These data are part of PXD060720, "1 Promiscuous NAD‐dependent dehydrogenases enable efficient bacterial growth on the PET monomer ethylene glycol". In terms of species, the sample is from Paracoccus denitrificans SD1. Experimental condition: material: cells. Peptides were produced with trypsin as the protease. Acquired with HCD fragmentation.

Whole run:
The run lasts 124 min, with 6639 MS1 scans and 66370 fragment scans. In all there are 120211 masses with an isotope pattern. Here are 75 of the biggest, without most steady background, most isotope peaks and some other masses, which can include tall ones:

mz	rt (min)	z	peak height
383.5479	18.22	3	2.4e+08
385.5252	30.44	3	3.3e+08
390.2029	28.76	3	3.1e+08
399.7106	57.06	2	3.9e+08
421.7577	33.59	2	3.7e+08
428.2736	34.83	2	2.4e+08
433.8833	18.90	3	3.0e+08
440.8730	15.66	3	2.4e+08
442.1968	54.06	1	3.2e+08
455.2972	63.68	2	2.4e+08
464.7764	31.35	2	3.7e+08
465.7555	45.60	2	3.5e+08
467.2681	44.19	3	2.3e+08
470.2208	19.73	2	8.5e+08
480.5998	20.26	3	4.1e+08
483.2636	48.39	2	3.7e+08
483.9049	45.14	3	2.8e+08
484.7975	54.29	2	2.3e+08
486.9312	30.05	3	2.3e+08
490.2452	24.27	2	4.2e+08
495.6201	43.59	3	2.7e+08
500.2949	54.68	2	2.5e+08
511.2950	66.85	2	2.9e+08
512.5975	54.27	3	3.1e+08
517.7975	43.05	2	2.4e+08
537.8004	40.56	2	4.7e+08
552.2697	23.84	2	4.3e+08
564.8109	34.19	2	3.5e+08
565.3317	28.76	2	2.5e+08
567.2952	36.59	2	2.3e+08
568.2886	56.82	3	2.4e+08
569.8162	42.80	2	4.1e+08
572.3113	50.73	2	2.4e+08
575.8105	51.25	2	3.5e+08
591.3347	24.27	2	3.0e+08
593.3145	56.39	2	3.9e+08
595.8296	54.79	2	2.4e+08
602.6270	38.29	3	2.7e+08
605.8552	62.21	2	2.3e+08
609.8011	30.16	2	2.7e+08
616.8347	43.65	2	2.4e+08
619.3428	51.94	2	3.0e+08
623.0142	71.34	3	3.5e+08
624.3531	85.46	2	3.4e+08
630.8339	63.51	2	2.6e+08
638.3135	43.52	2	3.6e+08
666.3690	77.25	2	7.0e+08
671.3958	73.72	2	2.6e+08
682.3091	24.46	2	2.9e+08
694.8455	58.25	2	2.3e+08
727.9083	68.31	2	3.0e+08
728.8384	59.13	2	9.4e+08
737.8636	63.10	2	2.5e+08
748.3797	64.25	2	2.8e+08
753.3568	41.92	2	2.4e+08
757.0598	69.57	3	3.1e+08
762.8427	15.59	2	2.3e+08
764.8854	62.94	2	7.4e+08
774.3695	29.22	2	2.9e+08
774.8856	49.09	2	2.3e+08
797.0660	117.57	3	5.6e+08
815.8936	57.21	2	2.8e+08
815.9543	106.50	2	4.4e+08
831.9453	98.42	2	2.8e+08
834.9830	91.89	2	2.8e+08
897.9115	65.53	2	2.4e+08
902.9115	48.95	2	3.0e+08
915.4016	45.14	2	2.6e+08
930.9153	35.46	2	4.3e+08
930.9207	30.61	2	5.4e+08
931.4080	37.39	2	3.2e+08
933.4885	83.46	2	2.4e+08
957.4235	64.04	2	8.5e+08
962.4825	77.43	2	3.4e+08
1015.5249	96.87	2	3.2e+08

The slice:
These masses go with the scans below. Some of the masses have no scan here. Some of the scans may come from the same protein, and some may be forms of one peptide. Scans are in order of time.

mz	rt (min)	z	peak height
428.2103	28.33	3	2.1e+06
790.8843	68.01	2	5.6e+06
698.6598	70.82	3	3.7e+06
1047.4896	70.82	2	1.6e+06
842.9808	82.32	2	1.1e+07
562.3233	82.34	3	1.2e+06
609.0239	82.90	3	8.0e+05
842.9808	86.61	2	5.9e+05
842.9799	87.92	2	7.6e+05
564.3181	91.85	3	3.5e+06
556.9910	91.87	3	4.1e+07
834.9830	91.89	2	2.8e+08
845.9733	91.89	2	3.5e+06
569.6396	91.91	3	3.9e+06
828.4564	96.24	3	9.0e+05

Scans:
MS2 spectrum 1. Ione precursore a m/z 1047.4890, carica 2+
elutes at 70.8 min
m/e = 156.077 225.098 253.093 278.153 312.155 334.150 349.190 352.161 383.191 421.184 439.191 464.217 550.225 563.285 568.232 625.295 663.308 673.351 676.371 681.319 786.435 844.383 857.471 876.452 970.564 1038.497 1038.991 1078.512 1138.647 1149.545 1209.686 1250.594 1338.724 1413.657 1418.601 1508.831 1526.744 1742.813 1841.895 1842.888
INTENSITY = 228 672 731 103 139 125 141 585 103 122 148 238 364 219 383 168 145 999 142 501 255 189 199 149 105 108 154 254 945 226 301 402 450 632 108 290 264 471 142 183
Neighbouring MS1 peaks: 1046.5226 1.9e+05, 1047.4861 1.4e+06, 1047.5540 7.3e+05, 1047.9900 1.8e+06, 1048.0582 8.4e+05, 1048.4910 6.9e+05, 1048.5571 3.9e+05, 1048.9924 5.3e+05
Annotation: 278.153 (y2) | 349.190 (y3) | 464.217 (y4) | 563.285 (y5) | 676.371 (y6) | 876.452 (y8) | 1078.512 (y10) | 1149.545 (y11) | 1250.594 (y12) | 1413.657 (y13) | 1526.744 (y14) | 1742.813 (y16) | 1841.895 (y17) | 253.093 (b2) | 352.161 (b3) | 439.191 (b4) | 568.232 (b5) | 681.319 (b6) | 844.383 (b7) | 1418.601 (b13) | 334.150 (b3-H2O) | 421.184 (b4-H2O) | 550.225 (b5-H2O) | 663.308 (b6-H2O) | 225.098 (a2) | 1842.888 (y17 isotope)
Putative peptide: N(deam)HVSEIYTASDAEIVDAMK - 0.98

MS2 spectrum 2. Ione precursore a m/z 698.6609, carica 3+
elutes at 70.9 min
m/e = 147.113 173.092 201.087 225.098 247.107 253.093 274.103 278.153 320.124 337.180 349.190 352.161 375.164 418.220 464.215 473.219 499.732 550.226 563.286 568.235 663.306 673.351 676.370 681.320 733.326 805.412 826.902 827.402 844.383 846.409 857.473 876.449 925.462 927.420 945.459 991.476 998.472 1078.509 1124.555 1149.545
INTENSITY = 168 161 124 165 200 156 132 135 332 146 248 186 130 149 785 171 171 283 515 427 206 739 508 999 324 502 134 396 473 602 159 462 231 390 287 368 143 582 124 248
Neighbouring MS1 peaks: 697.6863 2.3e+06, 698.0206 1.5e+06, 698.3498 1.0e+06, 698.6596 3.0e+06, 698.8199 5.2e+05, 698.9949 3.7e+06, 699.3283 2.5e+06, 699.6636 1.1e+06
The same neutral mass as scan 1, in a different charge state and at about the same time. Shared peaks include scan 1's y2, y3, y4, y5, y6, y8, y10 and y11.
Annotation: 147.113 (y1) | 278.153 (y2) | 349.190 (y3) | 464.215 (y4) | 563.286 (y5) | 676.370 (y6) | 805.412 (y7) | 876.449 (y8) | 991.476 (y9) | 1078.509 (y10) | 1149.545 (y11) | 253.093 (b2) | 352.161 (b3) | 568.235 (b5) | 681.320 (b6) | 844.383 (b7) | 473.219 (b8^2+) | 550.226 (b5-H2O) | 663.306 (b6-H2O) | 927.420 (b8-H2O) | 499.732 (b9-H2O^2+) | 225.098 (a2) | 173.092 (int. TA) | 201.087 (int. AE) | 274.103 (int. ASD)
Putative peptide: N(deam)HVSEIYTASDAEIVDAMK - 0.98

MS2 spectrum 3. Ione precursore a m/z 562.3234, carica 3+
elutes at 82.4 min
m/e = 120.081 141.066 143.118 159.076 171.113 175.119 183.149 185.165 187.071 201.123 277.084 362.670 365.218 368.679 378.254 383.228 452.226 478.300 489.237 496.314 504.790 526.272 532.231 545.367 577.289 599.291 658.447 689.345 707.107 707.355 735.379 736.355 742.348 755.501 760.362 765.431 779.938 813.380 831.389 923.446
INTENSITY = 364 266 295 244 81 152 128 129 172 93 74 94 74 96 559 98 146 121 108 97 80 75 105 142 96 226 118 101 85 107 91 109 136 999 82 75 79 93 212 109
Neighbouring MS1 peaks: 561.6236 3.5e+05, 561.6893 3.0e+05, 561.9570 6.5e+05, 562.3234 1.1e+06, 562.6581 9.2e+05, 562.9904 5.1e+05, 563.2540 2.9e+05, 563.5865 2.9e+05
Annotation: 545.367 (y5) | 658.447 (y6) | 755.501 (y7) | 378.254 (y7^2+) | 489.237 (b4) | 831.389 (b8) | 742.348 (b7-H2O) | 813.380 (b8-H2O) | 185.165 (a2) | 383.228 (int. PLAT) | 496.314 (int. PLATI)
Putative peptide: IVM(ox)EPSSAVPLATILK - 0.90

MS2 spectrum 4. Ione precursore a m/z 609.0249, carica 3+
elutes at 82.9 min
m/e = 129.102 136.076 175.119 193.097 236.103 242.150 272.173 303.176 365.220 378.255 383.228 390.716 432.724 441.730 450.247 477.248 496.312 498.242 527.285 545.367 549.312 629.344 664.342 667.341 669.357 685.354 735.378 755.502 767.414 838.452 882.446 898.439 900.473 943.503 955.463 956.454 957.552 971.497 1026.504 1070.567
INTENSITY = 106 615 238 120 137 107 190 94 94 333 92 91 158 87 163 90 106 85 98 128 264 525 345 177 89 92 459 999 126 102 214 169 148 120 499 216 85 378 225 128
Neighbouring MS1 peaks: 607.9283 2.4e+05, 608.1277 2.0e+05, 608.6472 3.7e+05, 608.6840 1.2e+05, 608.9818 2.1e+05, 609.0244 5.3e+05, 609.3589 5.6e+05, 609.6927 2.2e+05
Relative to scan 3, this peptide measures about 140.10 Da heavier. Shared peaks include that scan's y5, y7 and y7^2+. Shifted by that mass: scan 3's b4 to 629.344 (b5 here), b8 to 971.497 (b9 here).
Annotation: 545.367 (y5) | 755.502 (y7) | 378.255 (y7^2+) | 629.344 (b5) | 971.497 (b9) | 1070.567 (b10) | 129.102 (y1-H2O) | 882.446 (b8-H2O) | 441.730 (b8-H2O^2+) | 477.248 (b9-H2O^2+) | 943.503 (a9) | 383.228 (int. PLAT) | 496.312 (int. PLATI)
Putative peptide: RIVMEPSSAVPLATILK - 0.90

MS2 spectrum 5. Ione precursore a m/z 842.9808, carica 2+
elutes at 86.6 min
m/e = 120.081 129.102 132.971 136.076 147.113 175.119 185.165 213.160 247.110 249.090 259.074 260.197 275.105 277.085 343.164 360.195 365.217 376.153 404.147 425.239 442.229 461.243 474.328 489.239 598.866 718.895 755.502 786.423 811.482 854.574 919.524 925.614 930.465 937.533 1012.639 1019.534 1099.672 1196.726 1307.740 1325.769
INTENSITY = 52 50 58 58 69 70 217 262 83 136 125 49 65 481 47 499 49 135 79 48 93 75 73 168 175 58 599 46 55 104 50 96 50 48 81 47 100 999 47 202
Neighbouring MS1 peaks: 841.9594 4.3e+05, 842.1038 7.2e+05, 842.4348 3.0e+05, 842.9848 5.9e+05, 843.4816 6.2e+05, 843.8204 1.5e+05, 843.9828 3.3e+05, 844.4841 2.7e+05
Compared with scan 4, this peptide measures about 140.11 Da lighter. The peaks in common include scan 4's y7. Moved by the same mass: that scan's b5 to 489.239 (b4 here), b10 to 930.465 (b9 here).
Annotation: 147.113 (y1) | 260.197 (y2) | 474.328 (y4) | 755.502 (y7) | 854.574 (y8) | 925.614 (y9) | 1012.639 (y10) | 1099.672 (y11) | 1196.726 (y12) | 598.866 (y12^2+) | 1325.769 (y13) | 213.160 (b2) | 360.195 (b3) | 489.239 (b4) | 930.465 (b9) | 129.102 (y1-H2O) | 425.239 (b4-CH4SO) | 185.165 (a2) | 461.243 (a4) | 247.110 (int. VM(ox)) | 249.090 (int. M(ox)E-CO) | 259.074 (int. M(ox)E-H2O) | 277.085 (int. M(ox)E) | 343.164 (int. PSSA) | 376.153 (int. VM(ox)E) | 442.229 (int. PSSAV)
Putative peptide: IVM(ox)EPSSAVPLATILK - 0.99

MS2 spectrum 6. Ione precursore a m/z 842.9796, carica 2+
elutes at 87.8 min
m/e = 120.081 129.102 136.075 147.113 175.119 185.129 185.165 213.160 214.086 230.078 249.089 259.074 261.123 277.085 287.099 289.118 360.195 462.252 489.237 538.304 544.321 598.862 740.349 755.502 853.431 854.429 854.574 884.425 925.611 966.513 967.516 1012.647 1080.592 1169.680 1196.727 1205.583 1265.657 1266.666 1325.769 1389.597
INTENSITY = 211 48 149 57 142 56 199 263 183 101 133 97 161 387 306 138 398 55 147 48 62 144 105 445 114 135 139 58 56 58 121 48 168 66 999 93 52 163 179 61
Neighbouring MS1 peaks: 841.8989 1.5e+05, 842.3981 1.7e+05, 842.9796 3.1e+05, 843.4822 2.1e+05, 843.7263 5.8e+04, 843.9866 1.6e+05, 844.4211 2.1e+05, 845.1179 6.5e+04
The same precursor as scan 5. Recurring here: that scan's y1, y7, y8, y9, y10, y12, y12^2+ and y13.
Annotation: 147.113 (y1) | 755.502 (y7) | 854.574 (y8) | 925.611 (y9) | 1012.647 (y10) | 1196.727 (y12) | 598.862 (y12^2+) | 1325.769 (y13) | 213.160 (b2) | 360.195 (b3) | 489.237 (b4) | 129.102 (y1-H2O) | 185.165 (a2) | 185.129 (int. LA) | 249.089 (int. M(ox)E-CO) | 259.074 (int. M(ox)E-H2O) | 277.085 (int. M(ox)E)
Putative peptide: IVM(ox)EPSSAVPLATILK - 0.99

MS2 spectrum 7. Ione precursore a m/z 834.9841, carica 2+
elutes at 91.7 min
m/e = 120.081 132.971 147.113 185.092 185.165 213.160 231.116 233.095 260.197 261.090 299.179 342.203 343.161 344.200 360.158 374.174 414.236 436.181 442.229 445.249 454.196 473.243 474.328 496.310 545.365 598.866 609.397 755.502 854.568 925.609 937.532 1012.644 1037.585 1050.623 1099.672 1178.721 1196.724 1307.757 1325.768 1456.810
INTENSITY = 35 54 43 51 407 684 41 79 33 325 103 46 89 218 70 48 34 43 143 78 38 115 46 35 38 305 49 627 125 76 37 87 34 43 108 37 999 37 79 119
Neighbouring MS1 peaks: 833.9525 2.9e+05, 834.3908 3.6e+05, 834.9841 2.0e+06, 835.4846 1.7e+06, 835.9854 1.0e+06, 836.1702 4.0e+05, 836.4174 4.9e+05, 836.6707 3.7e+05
Against scan 6, the neutral mass is about 15.99 Da lighter. The peaks in common include scan 6's y1, y7, y8, y9, y10, y12, y12^2+ and y13. Shifted by that mass: that scan's b3 to 344.200, b4 to 473.243.
Annotation: 147.113 (y1) | 260.197 (y2) | 474.328 (y4) | 545.365 (y5) | 755.502 (y7) | 854.568 (y8) | 925.609 (y9) | 1012.644 (y10) | 1099.672 (y11) | 1196.724 (y12) | 598.866 (y12^2+) | 1325.768 (y13) | 1456.810 (y14) | 213.160 (b2) | 344.200 (b3) | 473.243 (b4) | 1178.721 (y12-H2O) | 1307.757 (y13-H2O) | 185.165 (a2) | 445.249 (a4) | 185.092 (int. PS) | 231.116 (int. VM) | 233.095 (int. ME-CO) | 261.090 (int. ME) | 343.161 (int. PSSA) | 360.158 (int. VME) | 442.229 (int. PSSAV) | 496.310 (int. PLATI) | 609.397 (int. PLATIL)
Putative peptide: IVMEPSSAVPLATILK - 0.99

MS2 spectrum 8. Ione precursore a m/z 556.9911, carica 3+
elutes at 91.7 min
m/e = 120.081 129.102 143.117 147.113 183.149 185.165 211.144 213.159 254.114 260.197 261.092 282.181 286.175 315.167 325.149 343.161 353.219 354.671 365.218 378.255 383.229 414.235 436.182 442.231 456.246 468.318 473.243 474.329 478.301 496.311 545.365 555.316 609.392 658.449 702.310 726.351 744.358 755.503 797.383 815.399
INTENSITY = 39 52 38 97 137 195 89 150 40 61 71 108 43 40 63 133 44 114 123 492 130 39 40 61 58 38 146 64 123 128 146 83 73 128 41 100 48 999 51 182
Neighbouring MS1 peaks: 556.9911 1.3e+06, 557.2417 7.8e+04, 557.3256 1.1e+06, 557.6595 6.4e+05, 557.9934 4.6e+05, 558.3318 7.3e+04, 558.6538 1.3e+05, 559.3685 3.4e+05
The same neutral mass as scan 7, in a different charge state and at about the same time. Recurring here: scan 7's b2, b4, y1, y2, y4, y5 and y7.
Annotation: 147.113 (y1) | 260.197 (y2) | 474.329 (y4) | 545.365 (y5) | 658.449 (y6) | 755.503 (y7) | 378.255 (y7^2+) | 213.159 (b2) | 473.243 (b4) | 744.358 (b7) | 815.399 (b8) | 129.102 (y1-H2O) | 726.351 (b7-H2O) | 797.383 (b8-H2O) | 185.165 (a2) | 183.149 (int. PL-CO) | 211.144 (int. PL) | 261.092 (int. ME) | 282.181 (int. PLA) | 286.175 (int. LAT) | 343.161 (int. PSSA) | 383.229 (int. PLAT) | 442.231 (int. PSSAV) | 496.311 (int. PLATI)
Putative peptide: IVMEPSSAVPLATILK - 0.99

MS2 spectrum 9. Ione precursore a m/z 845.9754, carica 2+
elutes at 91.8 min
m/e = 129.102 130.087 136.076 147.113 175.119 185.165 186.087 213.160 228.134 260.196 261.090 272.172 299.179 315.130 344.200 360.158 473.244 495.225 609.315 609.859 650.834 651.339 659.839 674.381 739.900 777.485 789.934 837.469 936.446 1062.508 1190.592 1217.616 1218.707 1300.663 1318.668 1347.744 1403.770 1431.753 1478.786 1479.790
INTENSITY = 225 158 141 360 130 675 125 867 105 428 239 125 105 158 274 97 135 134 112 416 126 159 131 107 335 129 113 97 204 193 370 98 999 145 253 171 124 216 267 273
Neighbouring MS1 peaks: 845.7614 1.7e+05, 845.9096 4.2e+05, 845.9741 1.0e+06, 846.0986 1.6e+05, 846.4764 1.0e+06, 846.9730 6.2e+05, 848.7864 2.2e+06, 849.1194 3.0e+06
Annotation: none
Putative peptide: unassigned

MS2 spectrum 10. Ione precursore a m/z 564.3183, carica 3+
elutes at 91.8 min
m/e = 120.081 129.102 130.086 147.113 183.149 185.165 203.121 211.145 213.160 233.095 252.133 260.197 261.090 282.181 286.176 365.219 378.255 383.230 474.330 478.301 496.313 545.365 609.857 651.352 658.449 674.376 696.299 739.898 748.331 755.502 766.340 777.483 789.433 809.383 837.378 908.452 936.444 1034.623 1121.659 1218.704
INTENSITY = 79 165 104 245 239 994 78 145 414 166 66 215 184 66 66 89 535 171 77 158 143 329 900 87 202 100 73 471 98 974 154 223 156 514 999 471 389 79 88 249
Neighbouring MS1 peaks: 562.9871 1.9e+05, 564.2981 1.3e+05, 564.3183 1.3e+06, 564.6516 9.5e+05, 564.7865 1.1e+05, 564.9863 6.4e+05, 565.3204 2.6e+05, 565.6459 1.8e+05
Annotation: none
Putative peptide: no confident match

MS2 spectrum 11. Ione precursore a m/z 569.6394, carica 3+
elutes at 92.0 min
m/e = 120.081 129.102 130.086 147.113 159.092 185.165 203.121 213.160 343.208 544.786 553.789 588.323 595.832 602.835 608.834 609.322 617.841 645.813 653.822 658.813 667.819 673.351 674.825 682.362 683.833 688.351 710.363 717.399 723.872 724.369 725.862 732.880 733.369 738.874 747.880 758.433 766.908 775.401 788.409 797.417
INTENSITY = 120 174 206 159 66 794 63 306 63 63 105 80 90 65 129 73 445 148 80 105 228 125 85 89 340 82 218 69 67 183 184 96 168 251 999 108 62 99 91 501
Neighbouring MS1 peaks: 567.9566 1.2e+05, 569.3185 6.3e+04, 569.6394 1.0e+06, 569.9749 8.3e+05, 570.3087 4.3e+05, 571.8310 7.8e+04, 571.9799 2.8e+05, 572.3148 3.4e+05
Annotation: 147.113 (y1) | 682.362 (y13^2+) | 747.880 (y14^2+) | 797.417 (y15^2+) | 213.160 (b2) | 129.102 (y1-H2O) | 130.086 (y1-NH3) | 673.351 (y13-H2O^2+) | 738.874 (y14-H2O^2+) | 788.409 (y15-H2O^2+) | 185.165 (a2)
Putative peptide: IVMEPSSAVPLATILK + a calcium ion in place of two protons (+37.947 Da) (site open) - 0.30

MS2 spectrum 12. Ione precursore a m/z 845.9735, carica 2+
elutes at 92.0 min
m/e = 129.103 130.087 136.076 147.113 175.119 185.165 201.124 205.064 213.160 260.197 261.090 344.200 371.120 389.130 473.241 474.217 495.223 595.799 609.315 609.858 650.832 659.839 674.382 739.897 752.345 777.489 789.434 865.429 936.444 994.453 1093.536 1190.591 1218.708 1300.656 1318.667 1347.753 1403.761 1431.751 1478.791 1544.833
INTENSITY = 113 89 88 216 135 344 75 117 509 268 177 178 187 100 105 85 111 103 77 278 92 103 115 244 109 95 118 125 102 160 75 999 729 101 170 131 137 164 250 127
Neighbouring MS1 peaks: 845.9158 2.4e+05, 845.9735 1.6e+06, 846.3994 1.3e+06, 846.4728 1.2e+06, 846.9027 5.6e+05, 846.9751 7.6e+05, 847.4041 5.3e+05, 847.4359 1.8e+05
Annotation: none
Putative peptide: none found

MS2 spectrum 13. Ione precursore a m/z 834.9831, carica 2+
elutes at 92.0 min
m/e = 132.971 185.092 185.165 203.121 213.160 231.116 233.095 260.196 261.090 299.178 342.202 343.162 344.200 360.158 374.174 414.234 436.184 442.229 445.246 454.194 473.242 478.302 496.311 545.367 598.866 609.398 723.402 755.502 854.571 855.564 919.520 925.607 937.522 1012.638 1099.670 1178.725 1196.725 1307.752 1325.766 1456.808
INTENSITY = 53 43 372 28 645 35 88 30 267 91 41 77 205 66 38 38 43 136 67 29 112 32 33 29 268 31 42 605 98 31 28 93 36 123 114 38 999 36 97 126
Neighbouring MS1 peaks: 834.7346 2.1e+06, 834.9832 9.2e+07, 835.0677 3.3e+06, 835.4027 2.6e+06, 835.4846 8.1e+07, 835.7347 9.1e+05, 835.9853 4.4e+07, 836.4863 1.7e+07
Same neutral mass as scan 8, in a different charge state and at about the same time. Shared peaks include that scan's b2, b4, y2, y5 and y7.
Annotation: 260.196 (y2) | 545.367 (y5) | 755.502 (y7) | 854.571 (y8) | 925.607 (y9) | 1012.638 (y10) | 1099.670 (y11) | 1196.725 (y12) | 598.866 (y12^2+) | 1325.766 (y13) | 1456.808 (y14) | 213.160 (b2) | 344.200 (b3) | 473.242 (b4) | 1307.752 (y13-H2O) | 185.165 (a2) | 445.246 (a4) | 185.092 (int. PS) | 203.121 (int. VM-CO) | 231.116 (int. VM) | 233.095 (int. ME-CO) | 261.090 (int. ME) | 343.162 (int. PSSA) | 360.158 (int. VME) | 442.229 (int. PSSAV) | 496.311 (int. PLATI) | 609.398 (int. PLATIL)
Putative peptide: IVMEPSSAVPLATILK - 0.99

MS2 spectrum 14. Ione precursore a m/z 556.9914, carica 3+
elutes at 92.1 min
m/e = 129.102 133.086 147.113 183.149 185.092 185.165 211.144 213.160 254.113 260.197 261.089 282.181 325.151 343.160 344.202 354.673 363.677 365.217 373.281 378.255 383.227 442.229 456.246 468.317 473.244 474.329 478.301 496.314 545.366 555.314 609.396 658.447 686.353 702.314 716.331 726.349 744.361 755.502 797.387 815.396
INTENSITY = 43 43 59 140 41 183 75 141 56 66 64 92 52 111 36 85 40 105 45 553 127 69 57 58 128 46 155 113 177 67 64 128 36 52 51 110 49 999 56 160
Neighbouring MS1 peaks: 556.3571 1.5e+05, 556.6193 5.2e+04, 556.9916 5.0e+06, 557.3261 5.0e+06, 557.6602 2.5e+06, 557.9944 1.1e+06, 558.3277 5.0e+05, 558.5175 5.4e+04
Same neutral mass as scan 13, in a different charge state and at about the same time. The peaks in common include scan 13's b2, b3, b4, y2, y5 and y7.
Annotation: 147.113 (y1) | 260.197 (y2) | 373.281 (y3) | 474.329 (y4) | 545.366 (y5) | 658.447 (y6) | 755.502 (y7) | 378.255 (y7^2+) | 213.160 (b2) | 344.202 (b3) | 473.244 (b4) | 744.361 (b7) | 815.396 (b8) | 129.102 (y1-H2O) | 726.349 (b7-H2O) | 797.387 (b8-H2O) | 185.165 (a2) | 183.149 (int. PL-CO) | 185.092 (int. PS) | 211.144 (int. PL) | 261.089 (int. ME) | 282.181 (int. PLA) | 343.160 (int. PSSA) | 383.227 (int. PLAT) | 442.229 (int. PSSAV) | 496.314 (int. PLATI) | 609.396 (int. PLATIL)
Putative peptide: IVMEPSSAVPLATILK - 0.99

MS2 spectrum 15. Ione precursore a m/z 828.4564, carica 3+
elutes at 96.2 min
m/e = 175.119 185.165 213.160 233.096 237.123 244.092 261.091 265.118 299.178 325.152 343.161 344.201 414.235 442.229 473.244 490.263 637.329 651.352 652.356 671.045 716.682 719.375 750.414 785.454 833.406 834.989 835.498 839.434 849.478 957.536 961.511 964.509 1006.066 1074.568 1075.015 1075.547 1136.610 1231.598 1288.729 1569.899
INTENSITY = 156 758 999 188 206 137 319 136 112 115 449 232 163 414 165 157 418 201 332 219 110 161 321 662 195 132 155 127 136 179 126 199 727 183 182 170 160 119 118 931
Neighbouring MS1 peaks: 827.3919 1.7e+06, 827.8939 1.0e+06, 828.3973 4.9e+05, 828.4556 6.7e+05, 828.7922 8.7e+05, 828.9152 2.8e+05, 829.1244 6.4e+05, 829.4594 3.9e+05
Compared with scan 7, this peptide measures about 814.39 Da heavier. The peaks in common include scan 7's b2, b3 and b4. Shifted by that mass, divided by the ion's charge: that scan's y1 to 961.511 (y9 here), y4 to 1288.729 (y12 here), y7 to 1569.899 (y15 here), y12^2+ to 1006.066 (y20^2+ here).
Annotation: 719.375 (y7) | 961.511 (y9) | 1288.729 (y12) | 1569.899 (y15) | 785.454 (y15^2+) | 834.989 (y16^2+) | 957.536 (y19^2+) | 1006.066 (y20^2+) | 213.160 (b2) | 344.201 (b3) | 473.244 (b4) | 185.165 (a2) | 233.096 (int. ME-CO) | 261.091 (int. ME) | 343.161 (int. PSSA) | 442.229 (int. PSSAV) | 835.498 (y16^2+ isotope)
Putative peptide: IVMEPSSAVPLATILKNPEAFAGK - 0.90

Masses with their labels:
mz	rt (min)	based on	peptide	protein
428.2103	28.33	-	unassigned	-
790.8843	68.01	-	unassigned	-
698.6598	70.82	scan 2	N(deam)HVSEIYTASDAEIVDAMK	bhcB
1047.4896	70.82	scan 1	N(deam)HVSEIYTASDAEIVDAMK	bhcB
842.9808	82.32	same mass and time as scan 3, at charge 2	IVM(ox)EPSSAVPLATILK	bhcB
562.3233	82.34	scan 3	IVM(ox)EPSSAVPLATILK	bhcB
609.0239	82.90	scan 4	RIVMEPSSAVPLATILK	bhcB
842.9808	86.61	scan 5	IVM(ox)EPSSAVPLATILK	bhcB
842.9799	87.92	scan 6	IVM(ox)EPSSAVPLATILK	bhcB
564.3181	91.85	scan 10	unassigned	-
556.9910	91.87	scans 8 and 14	IVMEPSSAVPLATILK	bhcB
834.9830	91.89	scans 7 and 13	IVMEPSSAVPLATILK	bhcB
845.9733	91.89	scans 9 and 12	unassigned	-
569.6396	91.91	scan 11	IVMEPSSAVPLATILK plus a calcium ion in place of two protons (+37.947 Da), site not determined (only a guess)	bhcB, if the peptide is right
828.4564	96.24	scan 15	IVMEPSSAVPLATILKNPEAFAGK	bhcB

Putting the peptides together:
- Scans 1, 2, 3, 4, 5, 6, 7, 8, 13, 14 and 15: 4 peptides of beta-hydroxyaspartate dehydratase (bhcB, A1B8Z2). These scans cover residues 247-265 and 272-296 of its 315 residues. Scan 11 may belong here too.